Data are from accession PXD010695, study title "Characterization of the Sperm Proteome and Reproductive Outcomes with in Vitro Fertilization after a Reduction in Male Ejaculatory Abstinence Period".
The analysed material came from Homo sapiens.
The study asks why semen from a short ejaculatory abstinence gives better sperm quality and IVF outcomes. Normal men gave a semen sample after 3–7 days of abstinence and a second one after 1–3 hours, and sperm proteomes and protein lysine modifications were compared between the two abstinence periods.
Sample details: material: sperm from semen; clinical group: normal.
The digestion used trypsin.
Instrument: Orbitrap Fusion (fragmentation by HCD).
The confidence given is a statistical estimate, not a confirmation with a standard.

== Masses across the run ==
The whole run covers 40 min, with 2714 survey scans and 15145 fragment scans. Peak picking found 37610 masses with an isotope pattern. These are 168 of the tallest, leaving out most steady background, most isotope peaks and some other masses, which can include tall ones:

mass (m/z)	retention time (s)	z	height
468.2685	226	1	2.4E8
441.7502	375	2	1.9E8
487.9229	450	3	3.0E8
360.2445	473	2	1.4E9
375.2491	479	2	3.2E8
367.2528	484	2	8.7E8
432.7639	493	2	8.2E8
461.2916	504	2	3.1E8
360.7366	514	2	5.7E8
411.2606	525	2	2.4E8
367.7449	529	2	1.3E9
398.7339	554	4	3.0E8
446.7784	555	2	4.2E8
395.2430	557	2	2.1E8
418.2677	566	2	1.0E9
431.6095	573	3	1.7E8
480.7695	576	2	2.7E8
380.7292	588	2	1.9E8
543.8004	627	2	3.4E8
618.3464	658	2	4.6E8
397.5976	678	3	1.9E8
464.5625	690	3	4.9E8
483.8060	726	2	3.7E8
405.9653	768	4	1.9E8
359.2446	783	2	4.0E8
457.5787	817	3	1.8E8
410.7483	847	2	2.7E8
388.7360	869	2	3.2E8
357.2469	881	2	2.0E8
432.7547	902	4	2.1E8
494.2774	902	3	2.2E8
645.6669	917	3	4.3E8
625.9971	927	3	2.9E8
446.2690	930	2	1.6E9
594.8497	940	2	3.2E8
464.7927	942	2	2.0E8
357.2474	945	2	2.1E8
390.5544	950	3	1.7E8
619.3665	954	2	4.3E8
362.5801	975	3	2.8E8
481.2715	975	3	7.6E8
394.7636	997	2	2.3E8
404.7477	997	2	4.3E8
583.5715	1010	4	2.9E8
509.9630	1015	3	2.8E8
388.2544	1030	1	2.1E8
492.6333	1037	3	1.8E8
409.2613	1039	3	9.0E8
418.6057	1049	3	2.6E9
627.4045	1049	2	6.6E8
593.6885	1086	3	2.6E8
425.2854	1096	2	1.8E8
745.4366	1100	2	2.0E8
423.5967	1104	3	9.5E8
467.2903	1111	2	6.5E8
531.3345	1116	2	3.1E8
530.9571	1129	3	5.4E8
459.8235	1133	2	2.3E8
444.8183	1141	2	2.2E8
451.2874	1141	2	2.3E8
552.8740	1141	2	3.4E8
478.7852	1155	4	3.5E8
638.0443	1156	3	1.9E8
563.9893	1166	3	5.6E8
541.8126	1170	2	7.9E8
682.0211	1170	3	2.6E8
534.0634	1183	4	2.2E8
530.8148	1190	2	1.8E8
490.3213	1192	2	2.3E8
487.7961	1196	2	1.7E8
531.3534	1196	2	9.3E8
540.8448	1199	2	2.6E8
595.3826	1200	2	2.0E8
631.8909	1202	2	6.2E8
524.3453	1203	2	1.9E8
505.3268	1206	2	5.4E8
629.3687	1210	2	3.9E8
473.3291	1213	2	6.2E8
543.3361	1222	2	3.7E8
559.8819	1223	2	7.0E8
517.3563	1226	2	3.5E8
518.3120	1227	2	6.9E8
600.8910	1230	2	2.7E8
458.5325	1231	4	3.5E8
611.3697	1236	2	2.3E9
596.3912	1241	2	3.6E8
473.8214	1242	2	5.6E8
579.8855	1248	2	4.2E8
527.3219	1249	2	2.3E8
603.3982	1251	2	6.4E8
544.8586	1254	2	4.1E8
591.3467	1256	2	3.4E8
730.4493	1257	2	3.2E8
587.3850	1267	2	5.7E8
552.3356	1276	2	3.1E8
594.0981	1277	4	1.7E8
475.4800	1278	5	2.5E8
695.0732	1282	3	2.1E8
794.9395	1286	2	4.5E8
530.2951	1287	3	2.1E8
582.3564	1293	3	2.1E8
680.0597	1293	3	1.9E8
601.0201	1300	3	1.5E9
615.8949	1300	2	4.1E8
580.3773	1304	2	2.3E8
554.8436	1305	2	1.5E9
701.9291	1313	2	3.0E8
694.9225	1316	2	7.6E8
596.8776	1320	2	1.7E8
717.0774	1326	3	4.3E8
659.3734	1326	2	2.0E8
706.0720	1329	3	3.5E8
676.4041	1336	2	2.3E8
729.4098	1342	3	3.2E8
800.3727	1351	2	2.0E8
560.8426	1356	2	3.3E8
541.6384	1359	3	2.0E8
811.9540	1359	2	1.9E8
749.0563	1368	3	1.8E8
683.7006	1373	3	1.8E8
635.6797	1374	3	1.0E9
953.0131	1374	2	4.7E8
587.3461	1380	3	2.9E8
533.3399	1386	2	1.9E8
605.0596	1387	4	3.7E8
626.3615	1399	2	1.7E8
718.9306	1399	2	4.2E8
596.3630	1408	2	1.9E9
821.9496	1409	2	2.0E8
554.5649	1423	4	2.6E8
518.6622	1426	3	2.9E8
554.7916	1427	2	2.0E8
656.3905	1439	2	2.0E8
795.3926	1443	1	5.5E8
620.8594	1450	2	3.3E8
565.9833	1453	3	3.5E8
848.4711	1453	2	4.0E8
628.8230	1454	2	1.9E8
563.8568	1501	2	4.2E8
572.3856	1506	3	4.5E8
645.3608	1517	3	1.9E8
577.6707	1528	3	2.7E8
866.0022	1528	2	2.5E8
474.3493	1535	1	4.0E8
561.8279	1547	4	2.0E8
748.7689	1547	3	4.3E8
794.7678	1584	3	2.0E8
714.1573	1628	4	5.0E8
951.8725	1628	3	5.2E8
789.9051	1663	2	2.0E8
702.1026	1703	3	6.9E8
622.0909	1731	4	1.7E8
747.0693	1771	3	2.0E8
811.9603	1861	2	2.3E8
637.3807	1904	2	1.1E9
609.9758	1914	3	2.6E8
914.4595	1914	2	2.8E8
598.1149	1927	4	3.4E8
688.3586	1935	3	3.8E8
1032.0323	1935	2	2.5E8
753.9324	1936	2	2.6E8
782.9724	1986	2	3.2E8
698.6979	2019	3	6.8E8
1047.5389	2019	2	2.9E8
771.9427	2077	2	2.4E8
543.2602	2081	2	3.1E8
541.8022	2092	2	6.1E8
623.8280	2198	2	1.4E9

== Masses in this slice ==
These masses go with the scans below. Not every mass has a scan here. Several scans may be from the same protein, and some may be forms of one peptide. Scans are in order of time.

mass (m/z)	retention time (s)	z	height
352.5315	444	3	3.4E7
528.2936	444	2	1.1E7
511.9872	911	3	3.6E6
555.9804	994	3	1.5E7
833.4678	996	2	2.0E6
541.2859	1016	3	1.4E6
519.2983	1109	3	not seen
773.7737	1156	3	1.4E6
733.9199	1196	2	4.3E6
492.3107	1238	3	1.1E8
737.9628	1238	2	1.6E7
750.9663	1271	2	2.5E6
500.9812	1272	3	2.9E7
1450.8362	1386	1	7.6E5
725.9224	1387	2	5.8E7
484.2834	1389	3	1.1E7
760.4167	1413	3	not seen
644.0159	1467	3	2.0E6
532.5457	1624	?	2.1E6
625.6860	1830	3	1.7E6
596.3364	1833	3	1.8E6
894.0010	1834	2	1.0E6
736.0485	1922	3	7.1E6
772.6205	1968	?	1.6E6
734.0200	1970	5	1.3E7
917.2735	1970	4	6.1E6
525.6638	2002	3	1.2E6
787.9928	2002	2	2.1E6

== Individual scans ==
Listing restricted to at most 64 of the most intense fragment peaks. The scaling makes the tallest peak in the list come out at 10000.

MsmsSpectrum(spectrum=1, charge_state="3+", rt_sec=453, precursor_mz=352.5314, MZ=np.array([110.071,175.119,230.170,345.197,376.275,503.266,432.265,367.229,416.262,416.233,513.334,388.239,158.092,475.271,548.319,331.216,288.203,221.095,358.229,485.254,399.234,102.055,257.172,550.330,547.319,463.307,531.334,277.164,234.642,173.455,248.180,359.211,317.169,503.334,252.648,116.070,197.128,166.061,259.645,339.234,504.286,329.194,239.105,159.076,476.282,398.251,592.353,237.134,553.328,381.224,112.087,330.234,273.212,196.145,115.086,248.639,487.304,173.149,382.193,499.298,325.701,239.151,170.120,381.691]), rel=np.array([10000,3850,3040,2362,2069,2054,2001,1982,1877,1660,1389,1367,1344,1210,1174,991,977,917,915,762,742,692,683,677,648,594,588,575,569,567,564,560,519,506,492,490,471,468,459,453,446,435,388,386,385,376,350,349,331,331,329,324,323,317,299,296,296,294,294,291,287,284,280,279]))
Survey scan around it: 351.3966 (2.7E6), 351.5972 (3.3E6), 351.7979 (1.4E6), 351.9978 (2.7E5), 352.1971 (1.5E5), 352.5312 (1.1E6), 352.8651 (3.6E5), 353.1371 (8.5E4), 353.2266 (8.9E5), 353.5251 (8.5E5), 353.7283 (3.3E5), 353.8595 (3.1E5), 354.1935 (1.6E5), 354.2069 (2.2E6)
Annotation:
y1+ 175.119
y2+ 288.203
y3+ 416.262
y4++ 277.164
b1+ 345.197
b2+ 416.233
b3+ 503.266
y1-NH3+ 158.092
y3-H2O+ 398.251
y3-NH3+ 399.234
b3-H2O+ 485.254
a2+ 388.239
a3+ 475.271
AS internal 159.076
imm H 110.071
imm R-NH3 112.087
intact tag 230.170
Best hit: (tmt)-DASHQIR (confidence 99%)
Source protein: Tektin-2 (TEKT2, Q9UIF3)

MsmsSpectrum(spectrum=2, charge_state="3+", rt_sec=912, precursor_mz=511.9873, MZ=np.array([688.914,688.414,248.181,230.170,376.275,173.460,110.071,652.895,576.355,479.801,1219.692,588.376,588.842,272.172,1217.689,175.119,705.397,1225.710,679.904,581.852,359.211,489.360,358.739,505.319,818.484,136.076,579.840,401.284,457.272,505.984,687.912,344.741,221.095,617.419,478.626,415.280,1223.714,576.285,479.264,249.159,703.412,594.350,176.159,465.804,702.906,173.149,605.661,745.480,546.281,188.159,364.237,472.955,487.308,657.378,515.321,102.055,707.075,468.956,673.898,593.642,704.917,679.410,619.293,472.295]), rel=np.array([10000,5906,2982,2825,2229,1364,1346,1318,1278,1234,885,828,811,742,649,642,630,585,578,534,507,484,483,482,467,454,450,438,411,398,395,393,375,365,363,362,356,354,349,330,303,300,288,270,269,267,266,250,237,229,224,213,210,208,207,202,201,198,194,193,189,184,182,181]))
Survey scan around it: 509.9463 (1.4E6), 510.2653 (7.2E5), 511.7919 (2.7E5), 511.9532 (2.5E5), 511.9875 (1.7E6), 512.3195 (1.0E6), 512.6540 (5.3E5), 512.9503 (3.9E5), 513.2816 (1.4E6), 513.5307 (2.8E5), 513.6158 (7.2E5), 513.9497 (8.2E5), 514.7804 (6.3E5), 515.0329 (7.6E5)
Annotation:
y1+ 376.275
y2+ 505.319
y3+ 576.355
y4+ 705.397
y5+ 818.484
y6++ 588.376
b1+ 359.211
b2++ 358.739
b3++ 415.280
b4++ 479.801
b5++ 515.321
b6++ 579.840
y2-H2O+ 487.308
precursor-H2O+++ 505.984
imm E 102.055
intact tag 230.170
Best hit: (tmt)-EK(tmt)IEAEK(tmt) (confidence 99%)
Source protein: UV excision repair protein RAD23 homolog A (RAD23A, P54725)

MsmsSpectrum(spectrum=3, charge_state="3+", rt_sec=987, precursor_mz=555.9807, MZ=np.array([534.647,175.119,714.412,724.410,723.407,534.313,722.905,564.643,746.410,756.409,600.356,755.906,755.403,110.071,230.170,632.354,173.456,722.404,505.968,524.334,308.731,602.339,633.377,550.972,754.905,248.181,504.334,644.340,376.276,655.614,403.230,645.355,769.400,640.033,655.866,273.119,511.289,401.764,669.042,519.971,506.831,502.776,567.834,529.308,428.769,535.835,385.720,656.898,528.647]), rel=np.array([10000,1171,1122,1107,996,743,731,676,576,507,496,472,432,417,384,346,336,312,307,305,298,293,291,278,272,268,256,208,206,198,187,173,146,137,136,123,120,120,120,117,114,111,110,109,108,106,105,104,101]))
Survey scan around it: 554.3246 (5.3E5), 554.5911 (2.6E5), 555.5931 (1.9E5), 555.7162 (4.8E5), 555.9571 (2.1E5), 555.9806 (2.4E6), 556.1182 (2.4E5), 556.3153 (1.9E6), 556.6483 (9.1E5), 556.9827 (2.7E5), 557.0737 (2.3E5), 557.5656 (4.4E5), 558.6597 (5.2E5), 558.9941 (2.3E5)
Annotation:
y1+ 175.119
y3+ 403.230
y5+ 645.355
y6+ 746.410
b5++ 511.289
b6++ 567.834
b7++ 632.354
y2-NH3+ 273.119
b5-NH3++ 502.776
precursor-CH4SO+++ 534.647
intact tag 230.170
Best hit: (tmt)-GK(tmt)M(ox)ETLEIDR (confidence 90%)
Source protein: Tektin-2 (TEKT2, Q9UIF3)

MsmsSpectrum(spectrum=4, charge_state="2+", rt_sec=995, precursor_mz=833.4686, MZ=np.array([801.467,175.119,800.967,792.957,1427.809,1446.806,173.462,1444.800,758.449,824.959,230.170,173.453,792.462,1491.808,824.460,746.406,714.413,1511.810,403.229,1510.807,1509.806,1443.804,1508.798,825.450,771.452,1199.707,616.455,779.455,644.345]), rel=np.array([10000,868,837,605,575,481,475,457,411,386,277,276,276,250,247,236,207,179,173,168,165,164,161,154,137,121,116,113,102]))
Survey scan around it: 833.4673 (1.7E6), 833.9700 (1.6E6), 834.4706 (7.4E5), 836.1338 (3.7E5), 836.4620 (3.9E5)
Same neutral mass as scan 3, in a different charge state and at about the same time. Shared peaks include that scan's y1+, y3+ and y6+.
Annotation:
y1+ 175.119
y3+ 403.229
y6+ 746.406
b9+ 1491.808
b7-CH4SO+ 1199.707
b9-CH4SO+ 1427.809
a2+ 616.455
precursor-CH4SO++ 801.467
precursor-H2O++ 824.460
precursor-NH3++ 824.959
intact tag 230.170
Best hit: (tmt)-GK(tmt)M(ox)ETLEIDR (confidence 90%)
Source protein: Tektin-2 (TEKT2, Q9UIF3)

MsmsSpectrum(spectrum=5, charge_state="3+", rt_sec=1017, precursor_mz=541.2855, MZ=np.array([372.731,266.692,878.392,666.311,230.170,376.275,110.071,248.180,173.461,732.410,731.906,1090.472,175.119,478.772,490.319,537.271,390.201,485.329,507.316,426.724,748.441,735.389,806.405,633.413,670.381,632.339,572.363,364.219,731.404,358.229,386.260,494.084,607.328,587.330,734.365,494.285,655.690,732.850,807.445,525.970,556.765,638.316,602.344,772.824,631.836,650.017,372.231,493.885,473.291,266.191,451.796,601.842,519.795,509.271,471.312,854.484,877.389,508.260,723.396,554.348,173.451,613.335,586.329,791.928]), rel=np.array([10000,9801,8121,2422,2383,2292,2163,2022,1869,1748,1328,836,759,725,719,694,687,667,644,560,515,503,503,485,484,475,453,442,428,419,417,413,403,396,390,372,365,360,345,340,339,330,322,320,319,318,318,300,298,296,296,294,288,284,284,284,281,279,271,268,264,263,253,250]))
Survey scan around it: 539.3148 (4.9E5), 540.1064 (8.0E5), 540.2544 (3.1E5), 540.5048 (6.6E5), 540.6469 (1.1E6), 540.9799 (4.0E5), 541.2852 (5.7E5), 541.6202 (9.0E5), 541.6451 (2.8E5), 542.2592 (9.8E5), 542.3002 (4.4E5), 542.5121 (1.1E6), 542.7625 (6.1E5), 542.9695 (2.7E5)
Annotation:
y1+ 175.119
y2++ 266.692
y4++ 372.731
y6++ 478.772
b1+ 390.201
b2+ 537.271
b3+ 666.311
b5+ 878.392
b7+ 1090.472
y4-NH3++ 364.219
a2+ 509.271
a3+ 638.316
DK(tmt) internal 473.291
intact tag 230.170
Best hit: (tmt)-C(cam)FEPDPDK(tmt)R (confidence 90%)
Source protein: Mitogen-activated protein kinase kinase kinase 5 (MAP3K5, Q99683)

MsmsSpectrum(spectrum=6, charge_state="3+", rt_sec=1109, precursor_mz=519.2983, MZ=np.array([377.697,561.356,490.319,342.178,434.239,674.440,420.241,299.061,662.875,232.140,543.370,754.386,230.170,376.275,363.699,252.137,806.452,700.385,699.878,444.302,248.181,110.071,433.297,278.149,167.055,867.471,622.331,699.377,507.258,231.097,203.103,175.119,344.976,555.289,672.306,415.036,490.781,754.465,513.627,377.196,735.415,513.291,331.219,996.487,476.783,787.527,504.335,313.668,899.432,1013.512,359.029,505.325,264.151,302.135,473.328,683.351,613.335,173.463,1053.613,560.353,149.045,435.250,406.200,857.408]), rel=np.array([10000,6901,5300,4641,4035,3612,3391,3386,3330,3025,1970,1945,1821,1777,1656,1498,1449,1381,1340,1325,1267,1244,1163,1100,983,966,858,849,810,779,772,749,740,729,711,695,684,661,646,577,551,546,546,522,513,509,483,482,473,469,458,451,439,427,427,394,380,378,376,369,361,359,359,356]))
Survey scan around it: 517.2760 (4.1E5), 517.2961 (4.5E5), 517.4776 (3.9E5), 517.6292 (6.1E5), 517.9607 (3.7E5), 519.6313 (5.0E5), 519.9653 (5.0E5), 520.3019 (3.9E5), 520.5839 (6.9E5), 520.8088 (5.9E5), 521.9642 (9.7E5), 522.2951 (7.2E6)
Annotation:
y1+ 175.119
y2+ 232.140
y4++ 252.137
y10+ 1013.512
y10++ 507.258
y12++ 613.335
b1+ 331.219
b2+ 444.302
b3+ 543.370
b6+ 754.465
b9+ 1053.613
b11++ 662.875
y6-NH3+ 672.306
y9-NH3+ 899.432
y10-NH3+ 996.487
precursor-H2O+++ 513.291
intact tag 230.170
precursor-H2O+++ iso1 513.627
Best hit: (tmt)-TIVPGGLADRDGR (confidence 99%)
Source protein: InaD-like protein (PATJ, Q8NI35)

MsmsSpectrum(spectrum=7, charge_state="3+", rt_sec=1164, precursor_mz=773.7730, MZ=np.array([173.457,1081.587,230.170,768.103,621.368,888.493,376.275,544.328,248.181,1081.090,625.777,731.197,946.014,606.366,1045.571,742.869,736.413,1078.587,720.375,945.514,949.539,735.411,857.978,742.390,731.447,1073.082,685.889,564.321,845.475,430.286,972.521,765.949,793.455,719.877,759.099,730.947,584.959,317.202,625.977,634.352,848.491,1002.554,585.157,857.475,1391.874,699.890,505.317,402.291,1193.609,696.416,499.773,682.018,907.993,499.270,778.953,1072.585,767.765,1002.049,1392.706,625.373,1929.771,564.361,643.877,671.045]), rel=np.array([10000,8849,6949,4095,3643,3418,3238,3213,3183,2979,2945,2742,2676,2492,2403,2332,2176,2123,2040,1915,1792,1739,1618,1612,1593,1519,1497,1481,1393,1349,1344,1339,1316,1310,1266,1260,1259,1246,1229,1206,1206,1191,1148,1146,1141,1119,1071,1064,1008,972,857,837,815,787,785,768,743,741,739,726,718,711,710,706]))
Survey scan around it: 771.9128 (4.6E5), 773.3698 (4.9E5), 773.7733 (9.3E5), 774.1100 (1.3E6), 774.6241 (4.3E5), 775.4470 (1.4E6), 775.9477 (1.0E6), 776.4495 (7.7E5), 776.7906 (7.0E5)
Annotation:
y1+ 376.275
y2+ 505.317
y3+ 634.352
y4+ 735.411
y5+ 848.491
y6+ 949.539
y10++ 719.877
b7++ 685.889
b8++ 736.413
b11++ 907.993
b12++ 972.521
y7-H2O+ 1045.571
precursor-H2O+++ 767.765
precursor-NH3+++ 768.103
intact tag 230.170
y10++ iso1 720.375
Best hit: (tmt)-K(tmt)FFEM(ox)VNTITEEK(tmt) (confidence 90%)
Source protein: Mitogen-activated protein kinase kinase kinase 5 (MAP3K5, Q99683)

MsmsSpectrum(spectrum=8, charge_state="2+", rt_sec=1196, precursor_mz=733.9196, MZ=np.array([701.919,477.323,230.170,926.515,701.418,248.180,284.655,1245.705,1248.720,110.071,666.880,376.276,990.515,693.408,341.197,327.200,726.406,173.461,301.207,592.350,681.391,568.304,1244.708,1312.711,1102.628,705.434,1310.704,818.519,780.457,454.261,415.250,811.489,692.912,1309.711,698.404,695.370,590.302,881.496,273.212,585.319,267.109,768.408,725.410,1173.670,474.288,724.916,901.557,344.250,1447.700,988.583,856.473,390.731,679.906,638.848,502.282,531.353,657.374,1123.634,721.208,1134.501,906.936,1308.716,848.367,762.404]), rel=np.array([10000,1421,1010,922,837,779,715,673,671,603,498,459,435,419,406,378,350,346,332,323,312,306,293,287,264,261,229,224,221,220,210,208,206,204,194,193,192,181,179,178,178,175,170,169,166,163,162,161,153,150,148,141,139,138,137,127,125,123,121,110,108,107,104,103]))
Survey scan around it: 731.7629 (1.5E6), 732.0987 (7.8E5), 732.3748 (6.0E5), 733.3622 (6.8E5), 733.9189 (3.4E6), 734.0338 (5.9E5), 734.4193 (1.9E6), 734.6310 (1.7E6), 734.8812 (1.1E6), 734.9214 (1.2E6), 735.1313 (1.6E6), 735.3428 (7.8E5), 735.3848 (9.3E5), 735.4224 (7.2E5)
Annotation:
y1+ 376.276
y2+ 477.323
y3+ 592.350
y4+ 705.434
y5+ 818.519
b1+ 301.207
b2+ 415.250
b3+ 502.282
b5+ 762.404
b7+ 990.515
y6-CH4SO+ 901.557
y7-CH4SO+ 988.583
y8-CH4SO+ 1102.628
b4-CH4SO+ 585.319
b5-CH4SO+ 698.404
b6-CH4SO+ 811.489
b7-CH4SO+ 926.515
a1+ 273.212
a3+ 474.288
precursor-CH4SO++ 701.919
precursor-H2O++ 724.916
precursor-NH3++ 725.410
intact tag 230.170
Best hit: (tmt)-ANSM(ox)LLDTK(tmt) (confidence 99%)
Source protein: Tektin-2 (TEKT2, Q9UIF3)

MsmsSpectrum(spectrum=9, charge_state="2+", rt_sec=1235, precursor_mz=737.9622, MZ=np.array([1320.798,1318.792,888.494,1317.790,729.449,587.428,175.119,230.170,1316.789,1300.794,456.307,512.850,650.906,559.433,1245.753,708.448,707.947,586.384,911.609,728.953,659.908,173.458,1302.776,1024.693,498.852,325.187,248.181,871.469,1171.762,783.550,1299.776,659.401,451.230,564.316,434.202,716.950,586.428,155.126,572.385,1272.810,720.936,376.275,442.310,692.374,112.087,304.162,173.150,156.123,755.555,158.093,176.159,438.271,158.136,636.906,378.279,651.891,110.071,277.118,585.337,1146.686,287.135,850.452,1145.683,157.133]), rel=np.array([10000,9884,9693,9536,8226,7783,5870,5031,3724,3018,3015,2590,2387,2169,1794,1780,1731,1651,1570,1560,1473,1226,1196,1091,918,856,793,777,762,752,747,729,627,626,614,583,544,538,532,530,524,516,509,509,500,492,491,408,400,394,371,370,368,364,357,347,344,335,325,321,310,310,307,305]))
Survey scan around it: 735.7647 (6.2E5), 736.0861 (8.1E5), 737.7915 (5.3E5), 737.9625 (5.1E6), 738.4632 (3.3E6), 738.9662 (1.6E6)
Annotation:
y1+ 175.119
y2+ 304.162
y3+ 451.230
y4+ 564.316
y5+ 692.374
y7+ 888.494
b1+ 587.428
b3+ 783.550
b4+ 911.609
b4++ 456.307
b5+ 1024.693
b5++ 512.850
b6+ 1171.762
b6++ 586.384
b7+ 1300.794
b7++ 650.906
y1-NH3+ 158.093
y2-NH3+ 287.135
y3-NH3+ 434.202
y7-NH3+ 871.469
a1+ 559.433
a3+ 755.555
a7+ 1272.810
precursor-H2O++ 728.953
precursor-NH3++ 729.449
FE internal 277.118
PVQ internal 325.187
PVQI internal 438.271
PVQIF internal 585.337
imm R-NH3 112.087
intact tag 230.170
Best hit: (tmt)-K(tmt)PVQIFER (confidence 99%)
Source protein: Deoxyguanosine kinase, mitochondrial (DGUOK, Q16854)

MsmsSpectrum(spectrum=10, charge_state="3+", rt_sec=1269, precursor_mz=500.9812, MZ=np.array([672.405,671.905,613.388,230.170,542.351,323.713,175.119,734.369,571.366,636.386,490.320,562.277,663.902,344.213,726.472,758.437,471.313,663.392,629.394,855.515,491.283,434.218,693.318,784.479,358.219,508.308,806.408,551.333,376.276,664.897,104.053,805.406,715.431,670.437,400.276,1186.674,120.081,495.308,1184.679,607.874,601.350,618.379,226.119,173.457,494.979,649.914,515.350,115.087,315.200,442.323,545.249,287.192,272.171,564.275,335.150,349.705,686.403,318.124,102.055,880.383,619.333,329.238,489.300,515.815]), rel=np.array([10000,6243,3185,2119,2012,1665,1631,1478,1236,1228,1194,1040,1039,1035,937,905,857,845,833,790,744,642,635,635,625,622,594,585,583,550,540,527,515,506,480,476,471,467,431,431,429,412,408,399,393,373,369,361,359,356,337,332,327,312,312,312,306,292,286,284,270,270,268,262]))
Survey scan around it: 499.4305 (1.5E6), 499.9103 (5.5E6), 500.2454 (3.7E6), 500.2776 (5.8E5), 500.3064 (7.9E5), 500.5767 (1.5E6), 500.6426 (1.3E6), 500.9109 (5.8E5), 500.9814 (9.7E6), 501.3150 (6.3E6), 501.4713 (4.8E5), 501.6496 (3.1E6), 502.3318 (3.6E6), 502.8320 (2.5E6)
Annotation:
y1+ 175.119
y3++ 323.713
y7++ 515.815
y7+++ 344.213
y8++ 551.333
y9++ 607.874
b1+ 287.192
b2+ 400.276
b3+ 471.313
b4+ 542.351
b5+ 613.388
b6+ 726.472
b7+ 855.515
y2-NH3+ 515.350
y3-NH3+ 629.394
y3-NH3++ 315.200
y4-NH3+ 758.437
precursor-H2O+++ 494.979
precursor-NH3+++ 495.308
ENK(tmt) internal 601.350
imm E 102.055
intact tag 230.170
Best hit: (tmt)-GLAAALENK(tmt)R (confidence 99%)
Source protein: Glutathione hydrolase 1 proenzyme (GGT1, P19440)

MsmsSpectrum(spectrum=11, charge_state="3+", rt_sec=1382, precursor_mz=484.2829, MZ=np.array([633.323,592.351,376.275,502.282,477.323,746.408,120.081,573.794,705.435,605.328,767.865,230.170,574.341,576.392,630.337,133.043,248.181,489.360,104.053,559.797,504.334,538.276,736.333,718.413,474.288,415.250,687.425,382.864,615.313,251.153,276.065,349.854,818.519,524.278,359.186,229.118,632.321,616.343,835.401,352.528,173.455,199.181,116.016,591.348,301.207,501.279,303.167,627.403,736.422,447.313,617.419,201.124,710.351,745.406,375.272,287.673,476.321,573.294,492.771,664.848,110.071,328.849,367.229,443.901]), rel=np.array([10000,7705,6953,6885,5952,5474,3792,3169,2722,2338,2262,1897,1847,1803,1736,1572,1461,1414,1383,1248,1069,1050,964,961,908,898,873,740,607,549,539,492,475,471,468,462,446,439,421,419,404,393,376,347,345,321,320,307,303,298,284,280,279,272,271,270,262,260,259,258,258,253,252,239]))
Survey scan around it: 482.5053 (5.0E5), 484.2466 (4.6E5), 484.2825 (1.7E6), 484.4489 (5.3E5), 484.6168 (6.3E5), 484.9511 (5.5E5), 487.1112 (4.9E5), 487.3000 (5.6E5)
Against scan 8, the neutral mass is about 16.00 Da lighter. Recurring here: scan 8's b1+, b2+, b3+, y1+, y2+, y3+, y4+ and y5+. Moved by the same mass: that scan's b5+ to 746.408.
Annotation:
y1+ 376.275
y2+ 477.323
y3+ 592.351
y4+ 705.435
y5+ 818.519
b1+ 301.207
b2+ 415.250
b3+ 502.282
b4+ 633.323
b5+ 746.408
y3-H2O+ 574.341
y3-H2O++ 287.673
y4-H2O+ 687.425
b4-H2O+ 615.313
a3+ 474.288
a4+ 605.328
a5+ 718.413
LD-CO internal 201.124
LD internal 229.118
imm M 104.053
intact tag 230.170
Best hit: (tmt)-ANSMLLDTK(tmt) (confidence 99%)
Source protein: Tektin-2 (TEKT2, Q9UIF3)

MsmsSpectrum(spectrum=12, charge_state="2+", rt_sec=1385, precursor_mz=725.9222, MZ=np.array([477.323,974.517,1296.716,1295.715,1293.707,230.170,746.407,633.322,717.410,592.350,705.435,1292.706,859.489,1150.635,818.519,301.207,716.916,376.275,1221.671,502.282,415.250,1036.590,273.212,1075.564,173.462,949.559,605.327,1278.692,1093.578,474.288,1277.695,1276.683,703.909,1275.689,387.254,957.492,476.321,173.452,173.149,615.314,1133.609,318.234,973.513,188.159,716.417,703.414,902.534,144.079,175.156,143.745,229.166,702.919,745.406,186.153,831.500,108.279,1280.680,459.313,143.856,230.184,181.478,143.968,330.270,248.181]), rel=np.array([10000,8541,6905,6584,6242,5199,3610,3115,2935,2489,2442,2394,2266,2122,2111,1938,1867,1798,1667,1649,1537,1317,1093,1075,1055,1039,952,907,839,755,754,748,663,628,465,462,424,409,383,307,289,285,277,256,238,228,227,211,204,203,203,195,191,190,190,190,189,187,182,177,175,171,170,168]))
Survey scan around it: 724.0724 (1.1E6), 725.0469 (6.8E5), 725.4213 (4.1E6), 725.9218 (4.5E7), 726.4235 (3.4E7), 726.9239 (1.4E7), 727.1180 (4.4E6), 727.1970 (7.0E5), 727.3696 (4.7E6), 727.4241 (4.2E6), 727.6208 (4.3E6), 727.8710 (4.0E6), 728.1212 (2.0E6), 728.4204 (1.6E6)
Same neutral mass as scan 11, in a different charge state and at about the same time. Recurring here: that scan's b3+, b4+, b5+, y1+, y2+, y3+, y4+ and y5+.
Annotation:
y1+ 376.275
y2+ 477.323
y3+ 592.350
y4+ 705.435
y5+ 818.519
y6+ 949.559
y7+ 1036.590
y8+ 1150.635
b1+ 301.207
b2+ 415.250
b3+ 502.282
b4+ 633.322
b5+ 746.407
b6+ 859.489
b7+ 974.517
b8+ 1075.564
y2-H2O+ 459.313
y8-NH3+ 1133.609
b4-H2O+ 615.314
b7-NH3+ 957.492
a1+ 273.212
a2+ 387.254
a3+ 474.288
a4+ 605.327
a6+ 831.500
precursor-H2O++ 716.916
precursor-NH3++ 717.410
intact tag 230.170
Best hit: (tmt)-ANSMLLDTK(tmt) (confidence 99%)
Source protein: Tektin-2 (TEKT2, Q9UIF3)

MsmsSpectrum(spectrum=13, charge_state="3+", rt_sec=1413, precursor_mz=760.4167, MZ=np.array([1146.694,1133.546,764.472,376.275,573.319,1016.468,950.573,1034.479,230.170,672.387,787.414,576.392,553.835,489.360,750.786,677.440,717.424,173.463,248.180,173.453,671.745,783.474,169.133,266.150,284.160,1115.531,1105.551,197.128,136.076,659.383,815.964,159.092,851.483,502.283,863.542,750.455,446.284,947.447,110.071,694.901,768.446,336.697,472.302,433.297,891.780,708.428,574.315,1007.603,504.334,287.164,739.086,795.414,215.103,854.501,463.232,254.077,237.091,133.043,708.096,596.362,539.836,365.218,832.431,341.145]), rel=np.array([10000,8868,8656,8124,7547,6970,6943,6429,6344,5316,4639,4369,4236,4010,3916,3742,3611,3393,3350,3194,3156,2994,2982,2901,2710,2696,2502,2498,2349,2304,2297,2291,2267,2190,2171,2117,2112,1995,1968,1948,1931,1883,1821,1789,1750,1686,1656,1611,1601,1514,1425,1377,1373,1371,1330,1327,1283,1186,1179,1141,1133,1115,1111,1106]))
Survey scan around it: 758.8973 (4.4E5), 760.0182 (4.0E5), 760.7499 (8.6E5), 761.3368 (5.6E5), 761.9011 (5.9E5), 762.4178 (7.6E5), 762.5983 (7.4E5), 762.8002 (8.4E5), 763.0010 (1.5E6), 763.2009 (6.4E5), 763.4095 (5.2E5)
Annotation:
y1+ 376.275
y2+ 489.360
y3+ 576.392
y4+ 677.440
y5+ 764.472
y6+ 863.542
y7+ 950.573
y9+ 1146.694
b3+ 502.283
b4+ 573.319
b5+ 672.387
b6+ 787.414
b7+ 947.447
b8+ 1034.479
b9+ 1133.546
b8-H2O+ 1016.468
b9-H2O+ 1115.531
a9+ 1105.551
VP-CO internal 169.133
VP internal 197.128
VD internal 215.103
SVP-H2O internal 266.150
SVP internal 284.160
imm C(cam) 133.043
intact tag 230.170
Best hit: (tmt)-SNAAVDC(cam)SVPVSVSTSIK(tmt) (confidence 99%)
Source protein: Isoform 2 of Spermatogenesis-associated protein 7 (SPATA7, Q9P0W8-2)

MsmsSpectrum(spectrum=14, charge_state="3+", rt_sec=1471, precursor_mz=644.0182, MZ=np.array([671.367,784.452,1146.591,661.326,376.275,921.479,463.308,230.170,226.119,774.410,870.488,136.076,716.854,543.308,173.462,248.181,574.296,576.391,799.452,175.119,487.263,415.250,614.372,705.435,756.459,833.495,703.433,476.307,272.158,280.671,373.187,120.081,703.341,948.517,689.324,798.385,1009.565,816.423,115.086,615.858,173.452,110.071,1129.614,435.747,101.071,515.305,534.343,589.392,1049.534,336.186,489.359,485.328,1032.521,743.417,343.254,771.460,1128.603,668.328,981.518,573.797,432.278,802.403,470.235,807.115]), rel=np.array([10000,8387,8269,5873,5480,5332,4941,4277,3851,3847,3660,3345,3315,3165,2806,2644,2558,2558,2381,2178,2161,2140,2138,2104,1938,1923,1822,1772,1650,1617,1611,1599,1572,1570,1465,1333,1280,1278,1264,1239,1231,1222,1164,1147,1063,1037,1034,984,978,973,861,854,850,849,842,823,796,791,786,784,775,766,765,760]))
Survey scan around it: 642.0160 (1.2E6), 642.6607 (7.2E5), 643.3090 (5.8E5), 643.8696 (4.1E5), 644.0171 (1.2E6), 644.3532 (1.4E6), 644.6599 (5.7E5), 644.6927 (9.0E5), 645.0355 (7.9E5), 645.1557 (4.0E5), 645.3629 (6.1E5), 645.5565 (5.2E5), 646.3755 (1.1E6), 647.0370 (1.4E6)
Annotation:
y1+ 175.119
y4+ 487.263
y5+ 574.296
y6+ 661.326
y7+ 774.410
y8+ 921.479
y9+ 1049.534
y10+ 1146.591
y10++ 573.797
b2+ 415.250
b3+ 543.308
b4+ 671.367
b5+ 784.452
b7+ 1009.565
y3-NH3+ 373.187
y4-NH3+ 470.235
a5+ 756.459
PQ internal 226.119
imm Q 101.071
imm F 120.081
intact tag 230.170
Best hit: (tmt)-GQQQLPQFLSSPSQR (confidence 99%)
Source protein: Cilia- and flagella-associated protein 74 (CFAP74, Q9C0B2)
Likely interfering peptide: (tmt)-QC(cam)ANLQNAIADAEQR [z=3] - y6+ 689.324, b4+ 703.341, y7+ 802.403, b5+ 816.423

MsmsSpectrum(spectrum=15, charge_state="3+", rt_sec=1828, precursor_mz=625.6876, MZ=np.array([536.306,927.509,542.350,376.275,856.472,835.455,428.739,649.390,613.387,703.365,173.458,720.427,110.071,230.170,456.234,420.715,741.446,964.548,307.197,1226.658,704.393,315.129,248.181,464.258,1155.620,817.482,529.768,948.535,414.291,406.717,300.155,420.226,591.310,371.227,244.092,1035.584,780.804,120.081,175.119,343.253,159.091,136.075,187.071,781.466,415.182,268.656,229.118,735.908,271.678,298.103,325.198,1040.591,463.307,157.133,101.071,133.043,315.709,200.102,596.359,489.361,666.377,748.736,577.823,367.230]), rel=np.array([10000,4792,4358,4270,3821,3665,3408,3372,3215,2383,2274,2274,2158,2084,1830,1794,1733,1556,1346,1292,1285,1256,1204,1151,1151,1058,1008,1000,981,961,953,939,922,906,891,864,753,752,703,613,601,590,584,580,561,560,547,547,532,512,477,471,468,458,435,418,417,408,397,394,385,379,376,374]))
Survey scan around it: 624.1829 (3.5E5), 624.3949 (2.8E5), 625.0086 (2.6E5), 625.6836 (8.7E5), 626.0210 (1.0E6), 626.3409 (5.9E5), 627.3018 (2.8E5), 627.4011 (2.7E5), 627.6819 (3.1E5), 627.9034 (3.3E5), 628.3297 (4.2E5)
Annotation:
y1+ 376.275
y2+ 536.306
y2++ 268.656
y3+ 649.390
y3++ 325.198
y4+ 720.427
y5+ 835.455
y6+ 948.535
b1+ 343.253
b2+ 414.291
b3+ 542.350
b4+ 613.387
b5+ 741.446
b6+ 856.472
b7+ 927.509
b8+ 1040.591
b9+ 1155.620
b10+ 1226.658
b4-NH3+ 596.359
DA internal 187.071
AQ internal 200.102
LD internal 229.118
QD internal 244.092
DAL internal 300.155
AQD internal 315.129
DALD internal 415.182
imm Q 101.071
imm C(cam) 133.043
intact tag 230.170
Best hit: (tmt)-LAQAQDALDALC(cam)K(tmt) (confidence 99%)
Source protein: Tektin-2 (TEKT2, Q9UIF3)

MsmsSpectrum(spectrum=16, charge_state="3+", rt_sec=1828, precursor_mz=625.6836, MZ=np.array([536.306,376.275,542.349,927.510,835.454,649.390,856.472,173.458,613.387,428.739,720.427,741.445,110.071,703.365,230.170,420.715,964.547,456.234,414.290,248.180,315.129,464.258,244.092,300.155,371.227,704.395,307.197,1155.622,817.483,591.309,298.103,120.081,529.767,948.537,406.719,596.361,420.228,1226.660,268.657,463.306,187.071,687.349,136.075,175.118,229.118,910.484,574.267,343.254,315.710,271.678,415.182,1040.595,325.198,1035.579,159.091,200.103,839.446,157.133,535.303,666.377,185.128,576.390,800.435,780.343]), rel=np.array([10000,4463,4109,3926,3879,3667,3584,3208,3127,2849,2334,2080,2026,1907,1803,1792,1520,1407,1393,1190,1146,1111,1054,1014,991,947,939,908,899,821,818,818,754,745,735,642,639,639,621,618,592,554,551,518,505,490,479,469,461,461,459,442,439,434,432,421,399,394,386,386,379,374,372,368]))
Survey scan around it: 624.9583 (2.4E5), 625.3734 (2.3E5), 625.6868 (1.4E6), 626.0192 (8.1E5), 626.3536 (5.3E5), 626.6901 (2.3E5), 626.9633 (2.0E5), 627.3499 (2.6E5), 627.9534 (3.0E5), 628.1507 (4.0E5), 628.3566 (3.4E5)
Same precursor as scan 15 and at about the same time. Recurring here: scan 15's y1+, y2+, y2++, y3+, y3++, y4+, y5+ and y6+.
Annotation:
y1+ 376.275
y2+ 536.306
y2++ 268.657
y3+ 649.390
y3++ 325.198
y4+ 720.427
y5+ 835.454
y6+ 948.537
b1+ 343.254
b2+ 414.290
b3+ 542.349
b4+ 613.387
b5+ 741.445
b6+ 856.472
b7+ 927.510
b8+ 1040.595
b9+ 1155.622
b10+ 1226.660
b4-NH3+ 596.361
b6-NH3+ 839.446
b7-NH3+ 910.484
AL-CO internal 157.133
AL internal 185.128
DA internal 187.071
AQ internal 200.103
LD internal 229.118
QD internal 244.092
DAL internal 300.155
AQD internal 315.129
DALD internal 415.182
intact tag 230.170
Best hit: (tmt)-LAQAQDALDALC(cam)K(tmt) (confidence 99%)
Source protein: Tektin-2 (TEKT2, Q9UIF3)

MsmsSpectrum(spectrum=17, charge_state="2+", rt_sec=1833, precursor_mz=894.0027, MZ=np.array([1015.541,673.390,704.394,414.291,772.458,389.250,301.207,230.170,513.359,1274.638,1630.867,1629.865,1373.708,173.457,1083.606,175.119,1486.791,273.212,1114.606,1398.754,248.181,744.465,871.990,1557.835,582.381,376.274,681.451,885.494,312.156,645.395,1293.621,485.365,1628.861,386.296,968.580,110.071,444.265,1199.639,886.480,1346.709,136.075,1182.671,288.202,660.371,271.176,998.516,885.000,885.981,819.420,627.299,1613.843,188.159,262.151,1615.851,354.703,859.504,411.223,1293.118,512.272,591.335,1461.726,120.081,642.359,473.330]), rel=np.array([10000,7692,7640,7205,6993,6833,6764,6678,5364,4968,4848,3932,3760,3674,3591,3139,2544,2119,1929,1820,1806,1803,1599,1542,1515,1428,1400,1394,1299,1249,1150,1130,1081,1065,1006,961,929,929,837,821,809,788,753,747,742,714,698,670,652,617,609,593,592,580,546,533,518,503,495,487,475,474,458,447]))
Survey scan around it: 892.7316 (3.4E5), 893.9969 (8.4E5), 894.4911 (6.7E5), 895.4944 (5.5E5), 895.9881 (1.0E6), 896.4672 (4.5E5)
Annotation:
y1+ 175.119
y2+ 288.202
y3+ 389.250
y6+ 704.394
y7+ 819.420
y9+ 1015.541
y10+ 1114.606
y11+ 1274.638
y12+ 1373.708
y13+ 1486.791
b1+ 301.207
b2+ 414.291
b3+ 513.359
b4+ 673.390
b5+ 772.458
b7+ 968.580
b8+ 1083.606
b9+ 1182.671
b11+ 1398.754
y2-NH3+ 271.176
y9-NH3+ 998.516
a1+ 273.212
a2+ 386.296
a3+ 485.365
a4+ 645.395
a5+ 744.465
precursor-H2O++ 885.000
precursor-NH3++ 885.494
PVD internal 312.156
VPVD internal 411.223
PVDVT internal 512.272
PVDVTD internal 627.299
intact tag 230.170
Best hit: (tmt)-ALVC(cam)VPVDVTDTLR (confidence 99%)
Source protein: Cilia- and flagella-associated protein 54 (CFAP54, Q96N23)

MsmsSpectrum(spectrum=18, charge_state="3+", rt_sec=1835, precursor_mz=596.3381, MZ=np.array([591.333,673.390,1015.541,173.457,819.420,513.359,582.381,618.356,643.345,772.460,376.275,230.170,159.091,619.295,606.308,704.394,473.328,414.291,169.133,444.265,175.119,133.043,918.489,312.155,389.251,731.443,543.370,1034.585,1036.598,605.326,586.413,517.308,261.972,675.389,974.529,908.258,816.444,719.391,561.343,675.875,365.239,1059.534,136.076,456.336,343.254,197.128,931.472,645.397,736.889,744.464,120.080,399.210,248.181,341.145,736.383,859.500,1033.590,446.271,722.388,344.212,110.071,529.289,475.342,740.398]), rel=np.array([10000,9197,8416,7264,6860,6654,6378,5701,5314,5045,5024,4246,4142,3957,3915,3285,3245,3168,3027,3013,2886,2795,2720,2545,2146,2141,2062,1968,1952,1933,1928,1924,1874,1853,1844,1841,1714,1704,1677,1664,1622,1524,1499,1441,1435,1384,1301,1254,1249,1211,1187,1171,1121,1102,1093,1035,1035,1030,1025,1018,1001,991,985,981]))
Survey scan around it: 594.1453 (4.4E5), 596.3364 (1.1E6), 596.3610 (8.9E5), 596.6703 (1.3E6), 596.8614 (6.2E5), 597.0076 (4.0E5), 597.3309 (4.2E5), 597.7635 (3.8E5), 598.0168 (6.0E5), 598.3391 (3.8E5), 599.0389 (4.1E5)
Same neutral mass as scan 17, at another charge and at about the same time. The peaks in common include that scan's b3+, b4+, b5+, y1+, y3+, y6+, y7+ and y9+.
Annotation:
y1+ 175.119
y3+ 389.251
y5+ 605.326
y6+ 704.394
y7+ 819.420
y8+ 918.489
y9+ 1015.541
b2+ 414.291
b3+ 513.359
b4+ 673.390
b5+ 772.460
a4+ 645.397
a5+ 744.464
PVD internal 312.155
imm C(cam) 133.043
intact tag 230.170
Best hit: (tmt)-ALVC(cam)VPVDVTDTLR (confidence 98%)
Source protein: Cilia- and flagella-associated protein 54 (CFAP54, Q96N23)
Likely interfering peptide: (tmt)-VDFPQDQLTALTGR [z=3] - b2+ 444.265, y4+ 446.271, y5+ 517.308, b3+ 591.333, y6+ 618.356, y7+ 731.443, b5+ 816.444, y8+ 859.500, b6+ 931.472, y9+ 974.529, b7+ 1059.534

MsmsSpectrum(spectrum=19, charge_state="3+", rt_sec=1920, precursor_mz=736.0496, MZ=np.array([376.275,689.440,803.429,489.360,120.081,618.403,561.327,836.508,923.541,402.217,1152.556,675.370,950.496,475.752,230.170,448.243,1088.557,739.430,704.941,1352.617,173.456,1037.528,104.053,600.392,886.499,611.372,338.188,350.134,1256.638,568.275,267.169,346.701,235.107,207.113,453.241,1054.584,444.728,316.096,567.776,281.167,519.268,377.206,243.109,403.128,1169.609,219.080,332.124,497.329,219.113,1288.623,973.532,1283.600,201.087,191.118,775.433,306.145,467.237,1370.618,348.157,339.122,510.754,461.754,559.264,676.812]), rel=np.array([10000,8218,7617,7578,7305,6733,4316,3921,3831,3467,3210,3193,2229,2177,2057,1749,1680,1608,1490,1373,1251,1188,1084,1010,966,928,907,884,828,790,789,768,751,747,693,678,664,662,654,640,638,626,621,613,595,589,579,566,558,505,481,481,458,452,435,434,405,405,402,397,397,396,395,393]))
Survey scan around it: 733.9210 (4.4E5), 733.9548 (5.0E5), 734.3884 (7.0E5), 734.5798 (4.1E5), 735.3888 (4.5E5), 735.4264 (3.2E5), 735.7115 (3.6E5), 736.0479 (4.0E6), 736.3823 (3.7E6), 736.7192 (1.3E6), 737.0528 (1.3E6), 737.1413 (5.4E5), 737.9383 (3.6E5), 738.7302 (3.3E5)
Annotation:
y1+ 376.275
y2+ 489.360
y3+ 618.403
y4+ 689.440
y5+ 836.508
y6+ 923.541
y7+ 1054.584
y8+ 1169.609
y9+ 1256.638
b1+ 377.206
b2+ 448.243
b3+ 561.327
b4+ 675.370
b5+ 803.429
b6+ 950.496
b7+ 1037.528
b8+ 1152.556
b9+ 1283.600
b10+ 1370.618
y3-H2O+ 600.392
b3-CH4SO+ 497.329
b4-CH4SO+ 611.372
b5-CH4SO+ 739.430
b6-CH4SO+ 886.499
b7-CH4SO+ 973.532
b8-CH4SO+ 1088.557
b10-H2O+ 1352.617
a5+ 775.433
FA-CO internal 191.118
AE internal 201.087
FS-CO internal 207.113
MS internal 219.080
FA internal 219.113
FS internal 235.107
NQ internal 243.109
SFA internal 306.145
FSD-H2O internal 332.124
FAE internal 348.157
FSD internal 350.134
imm M 104.053
imm F 120.081
intact tag 230.170
Best hit: (tmt)-M(ox)ALNQFSDMSFAEIK(tmt) (confidence 99%)
Source protein: Pro-cathepsin H (CTSH, P09668)

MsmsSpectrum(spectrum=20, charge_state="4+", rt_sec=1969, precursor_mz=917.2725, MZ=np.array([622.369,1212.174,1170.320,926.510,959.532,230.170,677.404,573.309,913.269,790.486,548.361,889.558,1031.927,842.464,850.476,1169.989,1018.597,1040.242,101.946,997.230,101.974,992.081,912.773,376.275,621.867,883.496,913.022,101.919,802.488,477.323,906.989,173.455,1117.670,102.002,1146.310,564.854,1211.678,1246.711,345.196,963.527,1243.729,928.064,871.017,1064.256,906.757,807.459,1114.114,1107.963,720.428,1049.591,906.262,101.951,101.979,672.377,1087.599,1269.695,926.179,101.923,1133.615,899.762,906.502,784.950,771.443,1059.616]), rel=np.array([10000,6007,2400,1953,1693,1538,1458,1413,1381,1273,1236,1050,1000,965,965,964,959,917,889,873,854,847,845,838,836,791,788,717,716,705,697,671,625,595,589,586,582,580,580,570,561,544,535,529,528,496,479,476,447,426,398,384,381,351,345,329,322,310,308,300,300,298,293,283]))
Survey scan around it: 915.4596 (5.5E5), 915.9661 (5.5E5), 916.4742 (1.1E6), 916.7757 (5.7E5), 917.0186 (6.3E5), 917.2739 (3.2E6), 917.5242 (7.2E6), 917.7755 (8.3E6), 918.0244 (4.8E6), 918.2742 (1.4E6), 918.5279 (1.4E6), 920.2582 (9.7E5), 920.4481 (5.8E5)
Annotation:
y1+ 376.275
y2+ 477.323
y3+ 548.361
y4+ 677.404
y5+ 790.486
y6+ 889.558
y7+ 1018.597
y8+ 1117.670
y9+ 1246.711
y10++ 802.488
y11++ 871.017
y13++ 992.081
y14++ 1049.591
y15++ 1114.114
y17++ 1212.174
y18++ 1269.695
y21+++ 1031.927
y23+++ 1107.963
b1+ 345.196
b3+ 573.309
b4+ 672.377
b5+ 771.443
b6++ 564.854
b7+ 1243.729
b7++ 622.369
b9++ 720.428
b10++ 784.950
b11++ 842.464
b12++ 906.989
b13++ 963.527
b15+++ 807.459
b16+++ 850.476
b17+++ 883.496
b18+++ 926.510
b19+++ 959.532
b20+++ 997.230
b21+++ 1040.242
precursor-H2O++++ 912.773
precursor-NH3++++ 913.022
intact tag 230.170
precursor-NH3++++ iso1 913.269
Best hit: (tmt)-DIDVVK(tmt)DPVEDELHK(tmt)EVEVIEATK(tmt) (confidence 99%)
Source protein: Tektin-2 (TEKT2, Q9UIF3)

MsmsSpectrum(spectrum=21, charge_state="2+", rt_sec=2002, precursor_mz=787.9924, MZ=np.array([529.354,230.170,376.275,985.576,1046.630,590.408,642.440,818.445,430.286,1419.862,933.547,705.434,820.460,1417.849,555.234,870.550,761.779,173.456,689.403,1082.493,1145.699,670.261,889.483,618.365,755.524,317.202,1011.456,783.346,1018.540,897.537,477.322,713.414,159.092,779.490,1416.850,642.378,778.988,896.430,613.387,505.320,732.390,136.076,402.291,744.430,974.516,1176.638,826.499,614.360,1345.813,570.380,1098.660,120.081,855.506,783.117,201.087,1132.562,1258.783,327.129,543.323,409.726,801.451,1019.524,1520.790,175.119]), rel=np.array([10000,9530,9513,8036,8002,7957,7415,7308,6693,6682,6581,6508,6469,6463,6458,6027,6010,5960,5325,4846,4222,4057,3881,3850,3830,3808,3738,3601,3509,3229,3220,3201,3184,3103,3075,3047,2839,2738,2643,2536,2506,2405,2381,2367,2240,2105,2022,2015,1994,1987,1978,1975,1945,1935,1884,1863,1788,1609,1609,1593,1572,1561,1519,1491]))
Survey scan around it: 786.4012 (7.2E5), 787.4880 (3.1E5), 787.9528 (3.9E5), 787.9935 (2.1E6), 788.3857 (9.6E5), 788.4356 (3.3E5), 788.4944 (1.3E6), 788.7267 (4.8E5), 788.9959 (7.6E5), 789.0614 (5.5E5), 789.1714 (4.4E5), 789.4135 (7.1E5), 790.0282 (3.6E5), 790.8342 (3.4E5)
Annotation:
y1+ 376.275
y2+ 477.322
y3+ 590.408
y4+ 705.434
y5+ 820.460
y6+ 933.547
y7+ 1046.630
y8+ 1145.699
y9+ 1258.783
b1+ 317.202
b2+ 430.286
b3+ 529.354
b4+ 642.440
b5+ 755.524
b6+ 870.550
b7+ 985.576
b8+ 1098.660
a2+ 402.291
precursor-H2O++ 778.988
intact tag 230.170
precursor-H2O++ iso1 779.490
Best hit: (tmt)-SLVLLDDLTK(tmt) (confidence 99%)
Source protein: Cilia- and flagella-associated protein 54 (CFAP54, Q96N23)

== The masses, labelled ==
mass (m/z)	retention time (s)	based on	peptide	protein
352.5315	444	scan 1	(tmt)-DASHQIR	TEKT2
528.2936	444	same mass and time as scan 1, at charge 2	(tmt)-DASHQIR	TEKT2
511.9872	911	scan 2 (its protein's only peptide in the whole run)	(tmt)-EK(tmt)IEAEK(tmt)	RAD23A (rests on one peptide)
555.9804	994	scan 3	(tmt)-GK(tmt)M(ox)ETLEIDR	TEKT2
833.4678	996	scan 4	(tmt)-GK(tmt)M(ox)ETLEIDR	TEKT2
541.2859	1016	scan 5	(tmt)-C(cam)FEPDPDK(tmt)R	MAP3K5
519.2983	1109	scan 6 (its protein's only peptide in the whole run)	(tmt)-TIVPGGLADRDGR	PATJ (rests on one peptide)
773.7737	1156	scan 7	(tmt)-K(tmt)FFEM(ox)VNTITEEK(tmt)	MAP3K5
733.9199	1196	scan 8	(tmt)-ANSM(ox)LLDTK(tmt)	TEKT2
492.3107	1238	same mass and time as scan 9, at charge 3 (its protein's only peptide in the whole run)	(tmt)-K(tmt)PVQIFER	DGUOK (rests on one peptide)
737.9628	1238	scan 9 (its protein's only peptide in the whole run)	(tmt)-K(tmt)PVQIFER	DGUOK (rests on one peptide)
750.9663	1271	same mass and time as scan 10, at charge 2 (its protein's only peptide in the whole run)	(tmt)-GLAAALENK(tmt)R	GGT1 (rests on one peptide)
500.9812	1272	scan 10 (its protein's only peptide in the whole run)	(tmt)-GLAAALENK(tmt)R	GGT1 (rests on one peptide)
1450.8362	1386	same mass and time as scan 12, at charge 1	(tmt)-ANSMLLDTK(tmt)	TEKT2
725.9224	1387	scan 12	(tmt)-ANSMLLDTK(tmt)	TEKT2
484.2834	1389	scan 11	(tmt)-ANSMLLDTK(tmt)	TEKT2
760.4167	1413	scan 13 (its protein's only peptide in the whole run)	(tmt)-SNAAVDC(cam)SVPVSVSTSIK(tmt)	SPATA7 (rests on one peptide)
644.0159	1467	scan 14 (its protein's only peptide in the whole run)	(tmt)-GQQQLPQFLSSPSQR	CFAP74 (rests on one peptide)
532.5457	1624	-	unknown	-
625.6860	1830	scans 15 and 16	(tmt)-LAQAQDALDALC(cam)K(tmt)	TEKT2
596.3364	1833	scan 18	(tmt)-ALVC(cam)VPVDVTDTLR	CFAP54
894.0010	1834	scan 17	(tmt)-ALVC(cam)VPVDVTDTLR	CFAP54
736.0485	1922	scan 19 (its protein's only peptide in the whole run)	(tmt)-M(ox)ALNQFSDMSFAEIK(tmt)	CTSH (rests on one peptide)
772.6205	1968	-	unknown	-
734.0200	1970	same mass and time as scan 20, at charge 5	(tmt)-DIDVVK(tmt)DPVEDELHK(tmt)EVEVIEATK(tmt)	TEKT2
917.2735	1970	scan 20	(tmt)-DIDVVK(tmt)DPVEDELHK(tmt)EVEVIEATK(tmt)	TEKT2
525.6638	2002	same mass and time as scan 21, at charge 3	(tmt)-SLVLLDDLTK(tmt)	CFAP54
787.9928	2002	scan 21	(tmt)-SLVLLDDLTK(tmt)	CFAP54

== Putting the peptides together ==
- Scans 1, 3, 4, 8, 11, 12, 15, 16 and 20: 5 peptides of Tektin-2 (TEKT2, Q9UIF3). These scans cover residues 33-39, 125-148, 178-187, 356-368 and 381-389 of its 430 residues.
- Scans 5 and 7: 2 peptides of Mitogen-activated protein kinase kinase kinase 5 (MAP3K5, Q99683). These scans cover residues 645-657 and 918-926 of its 1374 residues.
- Scans 17, 18 and 21: 2 peptides of Cilia- and flagella-associated protein 54 (CFAP54, Q96N23). These scans cover residues 1861-1874 and 2482-2491 of its 3096 residues.